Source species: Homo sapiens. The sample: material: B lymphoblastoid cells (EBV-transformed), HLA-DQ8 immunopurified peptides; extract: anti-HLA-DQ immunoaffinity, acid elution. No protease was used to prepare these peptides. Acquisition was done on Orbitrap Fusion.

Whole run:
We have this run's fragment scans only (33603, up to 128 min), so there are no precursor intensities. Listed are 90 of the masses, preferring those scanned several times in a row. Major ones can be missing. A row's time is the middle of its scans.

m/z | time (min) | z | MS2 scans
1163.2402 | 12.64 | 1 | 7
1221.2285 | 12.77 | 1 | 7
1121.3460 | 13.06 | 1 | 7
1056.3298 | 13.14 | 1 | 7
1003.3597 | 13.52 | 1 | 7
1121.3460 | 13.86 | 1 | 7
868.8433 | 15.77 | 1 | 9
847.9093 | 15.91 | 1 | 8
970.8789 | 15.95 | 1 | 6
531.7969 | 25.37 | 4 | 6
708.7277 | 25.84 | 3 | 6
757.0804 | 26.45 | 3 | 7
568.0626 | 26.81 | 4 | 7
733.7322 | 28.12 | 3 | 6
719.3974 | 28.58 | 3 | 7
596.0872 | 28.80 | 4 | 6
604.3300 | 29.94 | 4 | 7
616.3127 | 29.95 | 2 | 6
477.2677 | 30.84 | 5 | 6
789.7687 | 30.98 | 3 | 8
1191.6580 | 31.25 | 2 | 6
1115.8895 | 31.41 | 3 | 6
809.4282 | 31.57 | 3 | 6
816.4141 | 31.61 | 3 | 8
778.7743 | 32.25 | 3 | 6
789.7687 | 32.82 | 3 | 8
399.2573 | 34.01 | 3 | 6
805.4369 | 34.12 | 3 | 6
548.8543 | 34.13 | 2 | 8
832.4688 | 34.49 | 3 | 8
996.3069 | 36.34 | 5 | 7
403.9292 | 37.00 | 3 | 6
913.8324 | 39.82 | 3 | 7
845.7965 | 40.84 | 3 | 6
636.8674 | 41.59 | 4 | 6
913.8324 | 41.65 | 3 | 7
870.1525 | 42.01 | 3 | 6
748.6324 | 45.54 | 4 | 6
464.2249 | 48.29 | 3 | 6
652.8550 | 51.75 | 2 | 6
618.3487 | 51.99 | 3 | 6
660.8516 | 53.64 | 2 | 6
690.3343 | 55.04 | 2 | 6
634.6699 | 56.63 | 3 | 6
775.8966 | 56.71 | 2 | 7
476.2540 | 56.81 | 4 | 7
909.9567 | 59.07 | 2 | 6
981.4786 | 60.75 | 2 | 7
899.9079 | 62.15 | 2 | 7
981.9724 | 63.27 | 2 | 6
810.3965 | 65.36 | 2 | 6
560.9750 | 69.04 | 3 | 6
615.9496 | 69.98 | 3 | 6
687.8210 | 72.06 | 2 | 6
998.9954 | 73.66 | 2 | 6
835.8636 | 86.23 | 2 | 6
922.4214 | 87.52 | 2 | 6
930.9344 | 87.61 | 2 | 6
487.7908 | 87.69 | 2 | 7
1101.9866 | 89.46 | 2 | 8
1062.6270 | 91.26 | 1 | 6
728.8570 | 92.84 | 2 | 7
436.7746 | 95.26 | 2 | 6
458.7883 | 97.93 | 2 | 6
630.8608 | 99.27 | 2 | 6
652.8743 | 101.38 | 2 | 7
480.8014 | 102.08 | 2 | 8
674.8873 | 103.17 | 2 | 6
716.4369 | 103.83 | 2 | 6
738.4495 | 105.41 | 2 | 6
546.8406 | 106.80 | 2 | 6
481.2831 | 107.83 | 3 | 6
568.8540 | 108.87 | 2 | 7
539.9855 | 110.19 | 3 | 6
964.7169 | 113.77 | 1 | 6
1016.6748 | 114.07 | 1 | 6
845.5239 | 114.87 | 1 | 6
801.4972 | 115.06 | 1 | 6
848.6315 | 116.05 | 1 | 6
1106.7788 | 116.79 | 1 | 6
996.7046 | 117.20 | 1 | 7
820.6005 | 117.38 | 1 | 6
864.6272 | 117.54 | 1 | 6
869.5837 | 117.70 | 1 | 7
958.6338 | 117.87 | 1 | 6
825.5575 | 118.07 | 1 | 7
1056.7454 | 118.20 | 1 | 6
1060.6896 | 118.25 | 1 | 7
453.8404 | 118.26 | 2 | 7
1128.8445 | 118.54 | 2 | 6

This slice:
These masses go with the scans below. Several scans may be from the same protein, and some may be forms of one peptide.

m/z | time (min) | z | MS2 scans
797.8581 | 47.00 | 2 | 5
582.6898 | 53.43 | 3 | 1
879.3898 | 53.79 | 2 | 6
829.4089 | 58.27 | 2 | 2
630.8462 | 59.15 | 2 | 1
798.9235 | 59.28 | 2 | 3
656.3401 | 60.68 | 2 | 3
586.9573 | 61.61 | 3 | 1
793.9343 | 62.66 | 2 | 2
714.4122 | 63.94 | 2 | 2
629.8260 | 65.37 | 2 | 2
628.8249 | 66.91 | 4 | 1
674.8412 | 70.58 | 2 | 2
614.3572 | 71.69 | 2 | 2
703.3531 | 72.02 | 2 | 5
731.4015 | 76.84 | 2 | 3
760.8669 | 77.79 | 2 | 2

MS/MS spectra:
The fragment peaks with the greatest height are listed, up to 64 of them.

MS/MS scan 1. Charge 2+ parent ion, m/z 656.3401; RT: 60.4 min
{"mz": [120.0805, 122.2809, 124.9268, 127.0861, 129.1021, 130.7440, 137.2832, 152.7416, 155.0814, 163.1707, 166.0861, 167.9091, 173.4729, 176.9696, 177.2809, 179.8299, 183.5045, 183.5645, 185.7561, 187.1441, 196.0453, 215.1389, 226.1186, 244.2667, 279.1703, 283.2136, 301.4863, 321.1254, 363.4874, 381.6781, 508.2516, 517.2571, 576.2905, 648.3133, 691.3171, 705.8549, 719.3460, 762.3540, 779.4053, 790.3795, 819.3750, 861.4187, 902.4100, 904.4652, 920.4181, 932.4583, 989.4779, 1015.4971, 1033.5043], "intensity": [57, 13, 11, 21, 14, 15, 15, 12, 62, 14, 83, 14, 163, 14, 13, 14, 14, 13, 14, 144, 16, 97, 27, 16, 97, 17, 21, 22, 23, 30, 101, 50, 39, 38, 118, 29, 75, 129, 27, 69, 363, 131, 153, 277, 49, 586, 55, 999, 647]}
Annotation:
166.0861  y1 +F
279.1703  y2 +I
155.0814  b2 +GP
226.1186  b3 +A
576.2905  b7
691.3171  b8 +D
762.3540  b9 +A
381.6781  b9++
819.3750  b10 +G
932.4583  b11 +I
1033.5043  b12 +T
517.2571  b12++
1015.4971  b12-H2O
508.2516  b12-H2O++
127.0861  a2
904.4652  a11
187.1441  internal IT-CO
215.1389  internal IT
120.0805  imm(F)
Peptide: GPAAAAHDAGITIF
Conf.: 99%
From: Cochlin (COCH, O43405)

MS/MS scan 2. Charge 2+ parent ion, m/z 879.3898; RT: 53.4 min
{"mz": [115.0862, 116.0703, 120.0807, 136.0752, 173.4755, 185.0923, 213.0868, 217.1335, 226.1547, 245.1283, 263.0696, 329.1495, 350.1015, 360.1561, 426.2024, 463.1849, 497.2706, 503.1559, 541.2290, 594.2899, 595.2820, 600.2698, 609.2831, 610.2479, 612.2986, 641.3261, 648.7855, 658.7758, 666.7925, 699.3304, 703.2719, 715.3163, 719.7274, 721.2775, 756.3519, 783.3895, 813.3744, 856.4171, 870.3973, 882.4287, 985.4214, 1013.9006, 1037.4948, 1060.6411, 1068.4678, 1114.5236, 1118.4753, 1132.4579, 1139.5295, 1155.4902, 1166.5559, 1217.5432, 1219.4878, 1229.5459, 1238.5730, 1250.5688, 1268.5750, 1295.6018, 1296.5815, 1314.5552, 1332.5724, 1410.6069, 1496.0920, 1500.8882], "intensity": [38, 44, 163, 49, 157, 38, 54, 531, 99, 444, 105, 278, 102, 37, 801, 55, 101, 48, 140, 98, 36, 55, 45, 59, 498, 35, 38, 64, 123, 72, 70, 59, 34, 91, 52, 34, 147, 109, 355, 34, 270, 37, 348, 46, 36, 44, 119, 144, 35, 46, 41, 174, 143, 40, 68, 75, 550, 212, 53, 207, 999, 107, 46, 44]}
Annotation:
329.1495  y2 +FY
426.2024  y3 +P
541.2290  y4 +D
1037.4948  y9
1238.5730  y12 +GGS
1295.6018  y13 +G
1410.6069  y14 +D
463.1849  b4
721.2775  b8
1118.4753  b12
1217.5432  b13 +V
609.2831  b13++
1332.5724  b14 +D
666.7925  b14++
715.3163  b15++ +P
703.2719  b8-H2O
882.4287  b10-CH4SO
600.2698  b13-H2O++
1268.5750  b14-CH4SO
1314.5552  b14-H2O
185.0923  internal SP
213.0868  internal DP
217.1335  internal PF-CO
226.1547  internal PK
245.1283  internal PF
263.0696  internal M[Oxidation]D
350.1015  internal SM[Oxidation]D
360.1561  internal DPF
497.2706  internal PKGDV
612.2986  internal PKGDVD
120.0807  imm(F)
136.0752  imm(Y)
Peptide: LSM[Oxidation]DGGGSPKGDVDPFY
Conf.: 99%
From: Sodium/potassium-transporting ATPase subunit gamma (FXYD2, P54710)

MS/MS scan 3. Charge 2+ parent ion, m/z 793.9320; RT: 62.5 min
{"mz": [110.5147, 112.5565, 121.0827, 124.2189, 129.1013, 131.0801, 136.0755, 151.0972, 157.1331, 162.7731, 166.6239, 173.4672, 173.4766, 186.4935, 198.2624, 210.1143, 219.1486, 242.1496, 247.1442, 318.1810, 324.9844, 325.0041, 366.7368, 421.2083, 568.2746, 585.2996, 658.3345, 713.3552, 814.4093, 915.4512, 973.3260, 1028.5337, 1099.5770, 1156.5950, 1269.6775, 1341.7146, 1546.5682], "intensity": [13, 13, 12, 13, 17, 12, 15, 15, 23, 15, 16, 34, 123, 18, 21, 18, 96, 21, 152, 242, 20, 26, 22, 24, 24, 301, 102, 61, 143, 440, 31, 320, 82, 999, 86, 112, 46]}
Annotation:
585.2996  y5
713.3552  y6 +Q
814.4093  y7 +T
915.4512  y8 +T
1028.5337  y9 +L
1099.5770  y10 +A
1156.5950  y11 +G
1269.6775  y12 +I
247.1442  b2 +VF
318.1810  b3 +A
568.2746  y5-NH3
219.1486  a2
242.1496  internal AIG
Peptide: VFAIGALTTQPESPR
Conf.: 99%
From: Synaptic vesicle glycoprotein 2A (SV2A, Q7L0J3)

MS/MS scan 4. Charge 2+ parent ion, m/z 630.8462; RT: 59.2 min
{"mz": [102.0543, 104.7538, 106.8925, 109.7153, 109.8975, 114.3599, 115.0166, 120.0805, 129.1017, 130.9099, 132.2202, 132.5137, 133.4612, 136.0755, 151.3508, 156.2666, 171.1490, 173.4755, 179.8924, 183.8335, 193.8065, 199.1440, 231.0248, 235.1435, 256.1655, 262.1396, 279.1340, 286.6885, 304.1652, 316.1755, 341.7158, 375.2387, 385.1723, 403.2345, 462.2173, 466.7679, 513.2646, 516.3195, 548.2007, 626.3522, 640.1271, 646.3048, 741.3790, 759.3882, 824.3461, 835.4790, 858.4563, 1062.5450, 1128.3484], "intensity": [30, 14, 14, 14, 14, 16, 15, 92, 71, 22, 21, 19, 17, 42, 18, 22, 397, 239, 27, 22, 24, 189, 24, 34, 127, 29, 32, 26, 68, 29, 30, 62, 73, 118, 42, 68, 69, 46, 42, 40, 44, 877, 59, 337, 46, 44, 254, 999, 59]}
Annotation:
262.1396  y2 +KD
462.2173  y4 +AE
646.3048  y6 +PS
759.3882  y7 +L
858.4563  y8 +V
1062.5450  y10 +GF
199.1440  b2 +VV
256.1655  b3 +G
403.2345  b4 +F
741.3790  y7-H2O
171.1490  a2
375.2387  a4
304.1652  internal VGF
385.1723  internal PSAE
513.2646  internal PSAEK
102.0543  imm(E)
120.0805  imm(F)
Peptide: VVGFVLPSAEKD
Conf.: 99%
From: Synaptic vesicle glycoprotein 2A (SV2A, Q7L0J3)

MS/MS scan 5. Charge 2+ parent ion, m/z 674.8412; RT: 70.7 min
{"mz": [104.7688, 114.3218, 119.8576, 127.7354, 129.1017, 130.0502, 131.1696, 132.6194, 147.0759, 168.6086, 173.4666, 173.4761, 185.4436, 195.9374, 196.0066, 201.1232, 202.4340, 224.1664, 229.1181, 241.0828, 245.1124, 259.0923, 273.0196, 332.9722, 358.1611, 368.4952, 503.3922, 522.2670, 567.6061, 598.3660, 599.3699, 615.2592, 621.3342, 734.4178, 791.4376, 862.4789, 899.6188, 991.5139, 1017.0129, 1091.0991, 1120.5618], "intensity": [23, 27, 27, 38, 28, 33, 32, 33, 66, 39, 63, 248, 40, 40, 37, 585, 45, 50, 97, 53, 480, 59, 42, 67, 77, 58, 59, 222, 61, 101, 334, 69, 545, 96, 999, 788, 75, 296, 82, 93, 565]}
Annotation:
522.2670  y4
621.3342  y5 +V
734.4178  y6 +I
791.4376  y7 +G
862.4789  y8 +A
991.5139  y9 +E
1120.5618  y10 +E
229.1181  b2 +DI
358.1611  b3 +E
615.2592  b6 +EAG
201.1232  a2
241.0828  internal EE-H2O
259.0923  internal EE
Peptide: DIEEAGIVAREF
Conf.: 99%
From: Cochlin (COCH, O43405)

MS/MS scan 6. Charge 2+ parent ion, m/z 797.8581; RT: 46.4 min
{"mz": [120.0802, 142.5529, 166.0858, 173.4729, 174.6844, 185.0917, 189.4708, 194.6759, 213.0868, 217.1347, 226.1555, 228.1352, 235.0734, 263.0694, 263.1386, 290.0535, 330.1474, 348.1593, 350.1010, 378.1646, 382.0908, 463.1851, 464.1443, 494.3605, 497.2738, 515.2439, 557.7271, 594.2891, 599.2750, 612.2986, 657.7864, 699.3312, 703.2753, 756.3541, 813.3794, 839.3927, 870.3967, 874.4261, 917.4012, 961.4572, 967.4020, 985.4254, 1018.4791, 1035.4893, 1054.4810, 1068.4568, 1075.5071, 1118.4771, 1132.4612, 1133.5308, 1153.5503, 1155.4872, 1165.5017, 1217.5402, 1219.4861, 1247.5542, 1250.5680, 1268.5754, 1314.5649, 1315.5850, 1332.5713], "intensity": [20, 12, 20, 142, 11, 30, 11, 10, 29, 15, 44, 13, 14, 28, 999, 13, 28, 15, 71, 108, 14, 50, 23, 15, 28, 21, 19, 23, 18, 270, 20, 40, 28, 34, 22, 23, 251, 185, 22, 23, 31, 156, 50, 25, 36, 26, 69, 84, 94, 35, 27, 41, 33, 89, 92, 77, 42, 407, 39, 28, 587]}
Relative to scan 2, the neutral mass is about 163.06 Da lighter. The peaks in common include scan 2's b4, b12, b13 and b14. Shifted by that mass: scan 2's y2 to 166.0858 (y1 here), y3 to 263.1386 (y2 here), y4 to 378.1646 (y3 here), y9 to 874.4261 (y8 here), y12 to 1075.5071 (y11 here).
Annotation:
166.0858  y1 +F
263.1386  y2 +P
378.1646  y3 +D
874.4261  y8
961.4572  y9 +S
1018.4791  y10 +G
1075.5071  y11 +G
1247.5542  y13 +DG
348.1593  b3 +LSM[Oxidation]
463.1851  b4 +D
1118.4771  b12
1217.5402  b13 +V
1332.5713  b14 +D
330.1474  b3-H2O
703.2753  b8-H2O
1054.4810  b12-CH4SO
1153.5503  b13-CH4SO
1268.5754  b14-CH4SO
1314.5649  b14-H2O
657.7864  b14-H2O++
185.0917  internal SP
213.0868  internal DP
226.1555  internal PK
235.0734  internal SM[Oxidation]
263.0694  internal M[Oxidation]D
350.1010  internal SM[Oxidation]D
497.2738  internal PKGDV
612.2986  internal PKGDVD
120.0802  imm(F)
Peptide: LSM[Oxidation]DGGGSPKGDVDPF
Conf.: 99%
From: Sodium/potassium-transporting ATPase subunit gamma (FXYD2, P54710)

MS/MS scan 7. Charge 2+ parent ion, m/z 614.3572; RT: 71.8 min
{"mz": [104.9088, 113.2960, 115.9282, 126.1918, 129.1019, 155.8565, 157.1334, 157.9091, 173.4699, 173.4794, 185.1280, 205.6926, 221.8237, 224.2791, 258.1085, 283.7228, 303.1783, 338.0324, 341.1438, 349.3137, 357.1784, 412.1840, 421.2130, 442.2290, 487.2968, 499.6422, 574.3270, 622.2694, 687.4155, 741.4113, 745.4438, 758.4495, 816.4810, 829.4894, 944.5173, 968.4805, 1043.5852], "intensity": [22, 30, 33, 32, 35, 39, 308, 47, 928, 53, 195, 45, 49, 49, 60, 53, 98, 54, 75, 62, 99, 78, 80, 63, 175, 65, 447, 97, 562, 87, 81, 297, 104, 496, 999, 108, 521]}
Annotation:
303.1783  y2 +RQ
487.2968  y4 +AL
574.3270  y5 +S
687.4155  y6 +L
758.4495  y7 +A
829.4894  y8 +A
944.5173  y9 +D
1043.5852  y10 +V
185.1280  b2 +AI
741.4113  b8
157.1334  a2
258.1085  internal DAA
357.1784  internal VDAA
Peptide: AIVDAALSALRQ
Conf.: 99%
From: Protein disulfide-isomerase A6 (PDIA6, Q15084)

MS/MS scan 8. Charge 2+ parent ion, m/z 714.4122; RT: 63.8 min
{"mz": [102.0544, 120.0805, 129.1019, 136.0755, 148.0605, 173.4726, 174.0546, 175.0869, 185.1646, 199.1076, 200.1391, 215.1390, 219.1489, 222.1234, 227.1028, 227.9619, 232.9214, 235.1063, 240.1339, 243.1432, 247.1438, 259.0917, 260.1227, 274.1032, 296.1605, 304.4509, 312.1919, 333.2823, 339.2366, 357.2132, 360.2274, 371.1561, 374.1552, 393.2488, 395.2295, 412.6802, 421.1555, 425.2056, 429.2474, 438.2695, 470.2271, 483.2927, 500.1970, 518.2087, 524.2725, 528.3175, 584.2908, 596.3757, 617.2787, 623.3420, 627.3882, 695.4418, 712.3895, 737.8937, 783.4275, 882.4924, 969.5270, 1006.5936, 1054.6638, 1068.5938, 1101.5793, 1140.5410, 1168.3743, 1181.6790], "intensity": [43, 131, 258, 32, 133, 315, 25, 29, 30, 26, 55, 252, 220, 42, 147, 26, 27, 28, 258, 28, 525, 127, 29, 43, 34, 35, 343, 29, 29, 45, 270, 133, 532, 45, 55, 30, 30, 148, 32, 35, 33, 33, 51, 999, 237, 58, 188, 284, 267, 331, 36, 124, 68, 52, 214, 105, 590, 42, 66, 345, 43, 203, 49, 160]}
Annotation:
148.0605  y1 +E
374.1552  y3 +PE
584.2908  y5 +PI
712.3895  y6 +K
783.4275  y7 +A
882.4924  y8 +V
969.5270  y9 +S
1068.5938  y10 +V
1181.6790  y11 +I
247.1438  b2 +VF
360.2274  b3 +I
1054.6638  b10
259.0917  y2-H2O
528.3175  b5-H2O
627.3882  b6-H2O
219.1489  a2
199.1076  internal PE-CO
200.1391  internal AK
227.1028  internal PE
339.2366  internal KPI
357.2132  internal VSVA
102.0544  imm(E)
120.0805  imm(F)
Peptide: VFIVSVAKPIPEE
Conf.: 99%
From: Cochlin (COCH, O43405)

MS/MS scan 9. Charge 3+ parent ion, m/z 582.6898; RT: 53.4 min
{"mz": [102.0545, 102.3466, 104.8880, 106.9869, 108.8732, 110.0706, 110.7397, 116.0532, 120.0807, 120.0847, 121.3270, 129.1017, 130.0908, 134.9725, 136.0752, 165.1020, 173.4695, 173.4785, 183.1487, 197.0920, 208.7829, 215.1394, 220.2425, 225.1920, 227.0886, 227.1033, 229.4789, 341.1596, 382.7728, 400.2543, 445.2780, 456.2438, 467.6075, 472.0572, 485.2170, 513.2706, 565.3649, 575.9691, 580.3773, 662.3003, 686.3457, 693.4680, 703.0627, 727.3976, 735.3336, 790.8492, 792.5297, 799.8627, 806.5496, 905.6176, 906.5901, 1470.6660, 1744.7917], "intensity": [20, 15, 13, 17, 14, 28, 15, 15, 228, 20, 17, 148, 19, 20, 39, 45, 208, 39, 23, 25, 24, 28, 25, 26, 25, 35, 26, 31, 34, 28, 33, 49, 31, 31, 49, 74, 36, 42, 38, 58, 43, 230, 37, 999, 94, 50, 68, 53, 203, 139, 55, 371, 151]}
Annotation:
215.1394  y2 +PV
400.2543  y4 +KG
727.3976  y7 +PET
693.4680  b7
806.5496  b8 +I
905.6176  b9 +V
183.1487  a2
456.2438  internal PETK
580.3773  internal PGVKVV
102.0545  imm(E)
Peptide: LPGVKVVIVNPETKGPV
Conf.: 90%
From: Disco-interacting protein 2 homolog B (DIP2B, Q9P265)

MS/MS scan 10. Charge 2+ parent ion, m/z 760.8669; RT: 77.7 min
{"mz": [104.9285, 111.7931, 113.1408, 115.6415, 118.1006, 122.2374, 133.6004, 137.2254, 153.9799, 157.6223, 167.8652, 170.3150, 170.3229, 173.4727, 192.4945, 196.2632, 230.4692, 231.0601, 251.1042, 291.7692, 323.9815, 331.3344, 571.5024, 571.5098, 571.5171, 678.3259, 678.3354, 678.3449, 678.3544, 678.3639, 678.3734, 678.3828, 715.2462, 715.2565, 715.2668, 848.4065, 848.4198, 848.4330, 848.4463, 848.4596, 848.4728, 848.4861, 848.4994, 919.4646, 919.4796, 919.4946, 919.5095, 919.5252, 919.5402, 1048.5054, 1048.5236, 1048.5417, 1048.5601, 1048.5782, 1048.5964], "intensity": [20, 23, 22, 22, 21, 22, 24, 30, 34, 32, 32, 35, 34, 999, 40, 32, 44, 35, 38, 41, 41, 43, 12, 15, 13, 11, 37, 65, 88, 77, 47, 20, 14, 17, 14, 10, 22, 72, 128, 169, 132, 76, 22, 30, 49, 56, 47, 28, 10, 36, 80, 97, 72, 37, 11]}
Annotation:
678.3544  y6
848.4596  y8 +GI
919.4946  y9 +A
1048.5417  y10 +E
231.0601  b2 +DD
Peptide: DDIEEAGIVAREFG
Conf.: 90%
From: Cochlin (COCH, O43405)

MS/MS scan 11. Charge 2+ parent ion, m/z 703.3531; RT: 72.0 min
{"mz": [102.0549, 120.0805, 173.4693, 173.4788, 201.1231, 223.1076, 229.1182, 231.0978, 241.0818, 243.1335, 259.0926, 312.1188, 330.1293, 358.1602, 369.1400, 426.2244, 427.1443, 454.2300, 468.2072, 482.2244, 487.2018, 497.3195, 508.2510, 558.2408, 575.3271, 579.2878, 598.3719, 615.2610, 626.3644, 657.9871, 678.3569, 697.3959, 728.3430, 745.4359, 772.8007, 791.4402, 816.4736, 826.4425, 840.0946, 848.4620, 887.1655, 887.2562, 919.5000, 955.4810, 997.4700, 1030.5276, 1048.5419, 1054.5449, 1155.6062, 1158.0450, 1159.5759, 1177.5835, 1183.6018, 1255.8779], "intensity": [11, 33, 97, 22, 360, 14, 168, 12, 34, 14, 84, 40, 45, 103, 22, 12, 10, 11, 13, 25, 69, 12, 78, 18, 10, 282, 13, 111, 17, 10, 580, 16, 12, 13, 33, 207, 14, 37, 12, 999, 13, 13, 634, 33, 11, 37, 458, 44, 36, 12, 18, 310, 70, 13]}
Compared with scan 5, this peptide measures about 57.02 Da heavier. Shared peaks include scan 5's b2, b3 and b6. Moved by the same mass: scan 5's y4 to 579.2878 (y5 here), y5 to 678.3569 (y6 here), y6 to 791.4402 (y7 here), y7 to 848.4620 (y8 here), y8 to 919.5000 (y9 here).
Annotation:
223.1076  y2 +FG
508.2510  y4 +RE
579.2878  y5 +A
678.3569  y6 +V
791.4402  y7 +I
848.4620  y8 +G
919.5000  y9 +A
1048.5419  y10 +E
1177.5835  y11 +E
229.1182  b2 +DI
358.1602  b3 +E
487.2018  b4 +E
558.2408  b5 +A
615.2610  b6 +G
728.3430  b7 +I
1054.5449  b10 +VAR
1183.6018  b11 +E
1030.5276  y10-H2O
1159.5759  y11-H2O
201.1231  a2
1155.6062  a11
231.0978  internal EE-CO
241.0818  internal EE-H2O
243.1335  internal IE
259.0926  internal EE
312.1188  internal EEA-H2O
330.1293  internal EEA
102.0549  imm(E)
120.0805  imm(F)
Peptide: DIEEAGIVAREFG
Conf.: 99%
From: Cochlin (COCH, O43405)

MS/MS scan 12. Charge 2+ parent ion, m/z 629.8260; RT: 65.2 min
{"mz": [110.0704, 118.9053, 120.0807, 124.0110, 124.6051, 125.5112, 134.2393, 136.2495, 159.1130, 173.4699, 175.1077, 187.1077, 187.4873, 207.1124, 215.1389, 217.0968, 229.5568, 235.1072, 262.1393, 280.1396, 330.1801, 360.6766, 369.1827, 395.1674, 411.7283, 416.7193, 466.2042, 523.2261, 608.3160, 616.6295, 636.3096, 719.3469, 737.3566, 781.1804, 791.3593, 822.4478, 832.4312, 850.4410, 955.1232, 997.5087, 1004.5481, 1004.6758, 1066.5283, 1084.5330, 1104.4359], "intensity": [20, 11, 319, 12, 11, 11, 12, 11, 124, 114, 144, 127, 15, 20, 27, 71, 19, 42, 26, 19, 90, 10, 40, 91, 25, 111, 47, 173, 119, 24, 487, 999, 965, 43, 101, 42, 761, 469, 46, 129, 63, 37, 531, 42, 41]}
Annotation:
175.1077  y2 +VG
262.1393  y3 +S
280.1396  b3 +AAH
395.1674  b4 +D
466.2042  b5 +A
523.2261  b6 +G
636.3096  b7 +I
737.3566  b8 +T
369.1827  b8++
850.4410  b9 +I
997.5087  b10 +F
1084.5330  b11 +S
719.3469  b8-H2O
832.4312  b9-H2O
416.7193  b9-H2O++
1066.5283  b11-H2O
608.3160  a7
822.4478  a9
159.1130  internal SV-CO
187.1077  internal SV
207.1124  internal FS-CO
215.1389  internal IT
217.0968  internal FS-H2O
235.1072  internal FS
110.0704  imm(H)
120.0807  imm(F)
Peptide: AAHDAGITIFSVG
Conf.: 99%
From: Cochlin (COCH, O43405)

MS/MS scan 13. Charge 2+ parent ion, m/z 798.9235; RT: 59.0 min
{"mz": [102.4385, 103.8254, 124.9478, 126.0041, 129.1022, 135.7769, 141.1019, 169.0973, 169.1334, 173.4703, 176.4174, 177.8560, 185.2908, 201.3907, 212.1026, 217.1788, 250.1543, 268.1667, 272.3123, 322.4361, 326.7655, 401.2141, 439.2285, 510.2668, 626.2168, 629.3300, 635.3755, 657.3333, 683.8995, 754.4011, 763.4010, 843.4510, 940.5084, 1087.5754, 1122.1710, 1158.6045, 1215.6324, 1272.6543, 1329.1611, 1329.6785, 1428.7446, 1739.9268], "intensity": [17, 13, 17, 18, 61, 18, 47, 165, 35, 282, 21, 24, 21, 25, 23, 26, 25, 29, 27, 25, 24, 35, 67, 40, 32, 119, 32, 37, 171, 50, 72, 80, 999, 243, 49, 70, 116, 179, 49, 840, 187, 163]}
Annotation:
401.2141  y3 +REP
629.3300  y5 +VE
843.4510  y7 +TI
940.5084  y8 +P
1087.5754  y9 +F
1158.6045  y10 +A
1215.6324  y11 +G
1272.6543  y12 +G
1329.6785  y13 +G
1428.7446  y14 +V
763.4010  y15++ +P
169.0973  b2 +AP
268.1667  b3 +V
439.2285  b6 +GGG
510.2668  b7 +A
657.3333  b8 +F
250.1543  b3-H2O
141.1019  a2
Peptide: APVGGGAFPTIVEREP
Conf.: 99%
From: Protein disulfide-isomerase A6 (PDIA6, Q15084)

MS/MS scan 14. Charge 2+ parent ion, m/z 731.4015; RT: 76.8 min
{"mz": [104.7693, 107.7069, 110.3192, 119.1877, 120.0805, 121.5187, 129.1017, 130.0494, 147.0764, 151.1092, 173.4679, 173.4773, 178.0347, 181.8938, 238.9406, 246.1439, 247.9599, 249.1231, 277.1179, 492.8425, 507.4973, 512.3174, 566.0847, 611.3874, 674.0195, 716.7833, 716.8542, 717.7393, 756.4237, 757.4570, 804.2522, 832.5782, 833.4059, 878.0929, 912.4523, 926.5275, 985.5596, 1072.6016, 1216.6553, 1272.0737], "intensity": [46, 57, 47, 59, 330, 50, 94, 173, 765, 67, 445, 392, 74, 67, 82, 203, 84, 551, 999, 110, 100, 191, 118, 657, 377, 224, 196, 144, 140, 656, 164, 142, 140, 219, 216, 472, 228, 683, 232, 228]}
Annotation:
147.0764  y1 +Q
246.1439  y2 +V
757.4570  y8
985.5596  y10 +DI
1072.6016  y11 +S
277.1179  b2 +FE
833.4059  b8
1216.6553  b12
130.0494  y1-NH3
249.1231  a2
120.0805  imm(F)
Peptide: FEISDIGAKIAAVQ
Conf.: 99%
From: Cochlin (COCH, O43405)

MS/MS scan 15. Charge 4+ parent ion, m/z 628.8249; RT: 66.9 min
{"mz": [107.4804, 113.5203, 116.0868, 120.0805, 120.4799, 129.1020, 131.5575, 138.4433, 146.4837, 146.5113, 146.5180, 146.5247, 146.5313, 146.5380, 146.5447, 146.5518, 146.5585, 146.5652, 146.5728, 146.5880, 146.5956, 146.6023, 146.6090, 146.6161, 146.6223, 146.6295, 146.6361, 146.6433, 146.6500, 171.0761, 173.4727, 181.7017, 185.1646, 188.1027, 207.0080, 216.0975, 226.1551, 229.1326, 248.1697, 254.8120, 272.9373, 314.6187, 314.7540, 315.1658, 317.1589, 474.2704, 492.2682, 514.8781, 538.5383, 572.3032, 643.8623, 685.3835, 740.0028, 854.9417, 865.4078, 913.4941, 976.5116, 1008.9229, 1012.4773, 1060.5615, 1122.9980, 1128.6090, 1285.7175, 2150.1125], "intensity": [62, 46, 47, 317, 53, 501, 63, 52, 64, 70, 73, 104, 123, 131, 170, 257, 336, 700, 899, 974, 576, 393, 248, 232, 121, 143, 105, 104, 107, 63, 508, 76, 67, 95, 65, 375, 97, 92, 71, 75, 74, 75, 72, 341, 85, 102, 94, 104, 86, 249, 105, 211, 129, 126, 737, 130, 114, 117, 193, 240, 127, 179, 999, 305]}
Annotation:
315.1658  y3 +PQA
572.3032  y5 +EK
685.3835  y6 +I
913.4941  y8 +EV
1060.5615  y9 +F
1285.7175  y11 +PK
976.5116  y16++
2150.1125  y18 +PT
216.0975  b2 +NT
188.1027  a2
474.2704  internal PTFK
120.0805  imm(F)
Peptide: NTFPTFKFEDPKFEVIEKPQA
Conf.: 90%
From: ATP synthase peripheral stalk subunit F6, mitochondrial (ATP5PF, P18859)

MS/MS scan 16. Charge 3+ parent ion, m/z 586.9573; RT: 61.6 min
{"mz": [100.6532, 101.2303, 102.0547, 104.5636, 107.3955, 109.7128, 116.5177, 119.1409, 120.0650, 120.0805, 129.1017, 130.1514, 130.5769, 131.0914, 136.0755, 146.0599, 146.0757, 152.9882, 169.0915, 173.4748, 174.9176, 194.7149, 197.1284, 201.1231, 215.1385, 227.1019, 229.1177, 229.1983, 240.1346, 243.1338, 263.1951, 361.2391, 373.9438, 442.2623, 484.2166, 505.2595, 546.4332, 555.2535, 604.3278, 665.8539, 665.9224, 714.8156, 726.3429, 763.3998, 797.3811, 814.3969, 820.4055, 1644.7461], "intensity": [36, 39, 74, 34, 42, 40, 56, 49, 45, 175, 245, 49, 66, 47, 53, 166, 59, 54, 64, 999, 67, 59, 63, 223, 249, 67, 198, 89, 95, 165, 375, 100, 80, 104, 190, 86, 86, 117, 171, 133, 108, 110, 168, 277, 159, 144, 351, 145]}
Annotation:
120.0650  y1 +T
505.2595  y4 +KEQ
604.3278  y5 +V
820.4055  y7 +SE
243.1338  b2 +LE
726.3429  b6
797.3811  b7 +A
102.0547  y1-H2O
215.1385  a2
484.2166  internal PEWA
555.2535  internal PEWAA
Peptide: LEPEWAAAASEVKEQT
Conf.: 90%
From: Protein disulfide-isomerase A6 (PDIA6, Q15084)

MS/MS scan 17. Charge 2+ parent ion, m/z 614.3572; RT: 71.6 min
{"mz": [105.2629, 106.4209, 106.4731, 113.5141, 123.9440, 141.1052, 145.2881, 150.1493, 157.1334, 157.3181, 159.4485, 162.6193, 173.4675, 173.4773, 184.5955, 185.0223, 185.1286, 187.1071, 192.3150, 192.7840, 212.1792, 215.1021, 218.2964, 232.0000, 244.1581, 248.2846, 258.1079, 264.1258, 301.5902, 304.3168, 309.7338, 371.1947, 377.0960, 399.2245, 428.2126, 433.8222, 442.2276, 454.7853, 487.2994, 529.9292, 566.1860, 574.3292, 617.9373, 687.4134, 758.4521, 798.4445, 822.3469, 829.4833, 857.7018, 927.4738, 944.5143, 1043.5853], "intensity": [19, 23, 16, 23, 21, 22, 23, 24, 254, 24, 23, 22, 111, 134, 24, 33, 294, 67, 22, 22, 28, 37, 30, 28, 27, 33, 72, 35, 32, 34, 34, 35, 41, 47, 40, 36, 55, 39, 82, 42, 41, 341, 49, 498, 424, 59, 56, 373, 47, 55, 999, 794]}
Same precursor as scan 7 and at about the same time. Recurring here: scan 7's b2, y4, y5, y6, y7, y8, y9 and y10.
Annotation:
487.2994  y4
574.3292  y5 +S
687.4134  y6 +L
758.4521  y7 +A
829.4833  y8 +A
944.5143  y9 +D
1043.5853  y10 +V
185.1286  b2 +AI
399.2245  b4 +VD
157.1334  a2
187.1071  internal VD-CO
215.1021  internal VD
258.1079  internal DAA
371.1947  internal DAAL
Peptide: AIVDAALSALRQ
Conf.: 99%
From: Protein disulfide-isomerase A6 (PDIA6, Q15084)

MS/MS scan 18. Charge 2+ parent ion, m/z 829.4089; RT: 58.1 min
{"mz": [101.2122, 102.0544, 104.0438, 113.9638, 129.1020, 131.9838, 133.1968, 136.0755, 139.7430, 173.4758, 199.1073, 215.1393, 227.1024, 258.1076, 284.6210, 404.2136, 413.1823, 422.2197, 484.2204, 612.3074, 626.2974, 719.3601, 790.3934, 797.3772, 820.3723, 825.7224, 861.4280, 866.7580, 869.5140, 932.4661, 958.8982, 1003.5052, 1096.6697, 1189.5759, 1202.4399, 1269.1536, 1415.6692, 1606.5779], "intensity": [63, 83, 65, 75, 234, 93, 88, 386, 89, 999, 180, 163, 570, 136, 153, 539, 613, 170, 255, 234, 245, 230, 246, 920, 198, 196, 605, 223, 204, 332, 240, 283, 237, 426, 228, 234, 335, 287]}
Against scan 16, the neutral mass is about 101.05 Da lighter. Recurring here: scan 16's b7. Shifted by that mass: scan 16's y4 to 404.2136 (y3 here), y7 to 719.3601 (y6 here).
Annotation:
404.2136  y3 +KEQ
719.3601  y6 +SEV
790.3934  y7 +A
861.4280  y8 +A
932.4661  y9 +A
1003.5052  y10 +A
1189.5759  y11 +W
1415.6692  y13 +PE
797.3772  b7
258.1076  y2-H2O
422.2197  y8-H2O++
215.1393  a2
199.1073  internal EP-CO
227.1024  internal EP
413.1823  internal PEW
484.2204  internal PEWA
102.0544  imm(E)
Peptide: LEPEWAAAASEVKEQ
Conf.: 99%
From: Protein disulfide-isomerase A6 (PDIA6, Q15084)

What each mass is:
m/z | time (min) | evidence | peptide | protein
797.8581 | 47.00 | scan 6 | LSM[Oxidation]DGGGSPKGDVDPF | FXYD2
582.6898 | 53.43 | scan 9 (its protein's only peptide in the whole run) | LPGVKVVIVNPETKGPV | DIP2B (rests on one peptide)
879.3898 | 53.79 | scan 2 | LSM[Oxidation]DGGGSPKGDVDPFY | FXYD2
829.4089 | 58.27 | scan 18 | LEPEWAAAASEVKEQ | PDIA6
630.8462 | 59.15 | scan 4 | VVGFVLPSAEKD | SV2A
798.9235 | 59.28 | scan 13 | APVGGGAFPTIVEREP | PDIA6
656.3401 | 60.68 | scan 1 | GPAAAAHDAGITIF | COCH
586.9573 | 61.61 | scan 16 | LEPEWAAAASEVKEQT | PDIA6
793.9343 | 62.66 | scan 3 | VFAIGALTTQPESPR | SV2A
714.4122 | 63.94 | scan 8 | VFIVSVAKPIPEE | COCH
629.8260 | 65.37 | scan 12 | AAHDAGITIFSVG | COCH
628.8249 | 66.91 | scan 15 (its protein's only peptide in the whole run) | NTFPTFKFEDPKFEVIEKPQA | ATP5PF (rests on one peptide)
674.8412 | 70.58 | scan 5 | DIEEAGIVAREF | COCH
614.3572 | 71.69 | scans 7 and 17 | AIVDAALSALRQ | PDIA6
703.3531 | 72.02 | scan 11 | DIEEAGIVAREFG | COCH
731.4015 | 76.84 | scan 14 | FEISDIGAKIAAVQ | COCH
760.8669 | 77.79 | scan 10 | DDIEEAGIVAREFG | COCH

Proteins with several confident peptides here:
- Scans 1, 5, 8, 10, 11, 12 and 14: 7 peptides of Cochlin (COCH, O43405). These scans cover residues 280-293, 296-308, 397-410 and 484-500 of its 550 residues.
- Scans 2 and 6: 2 peptides of Sodium/potassium-transporting ATPase subunit gamma (FXYD2, P54710). These scans cover residues 4-20 of its 66 residues.
- Scans 3 and 4: 2 peptides of Synaptic vesicle glycoprotein 2A (SV2A, Q7L0J3). These scans cover residues 185-196 and 345-359 of its 742 residues.
- Scans 7, 13, 16, 17 and 18: 4 peptides of Protein disulfide-isomerase A6 (PDIA6, Q15084). These scans cover residues 122-133, 196-211 and 396-411 of its 440 residues.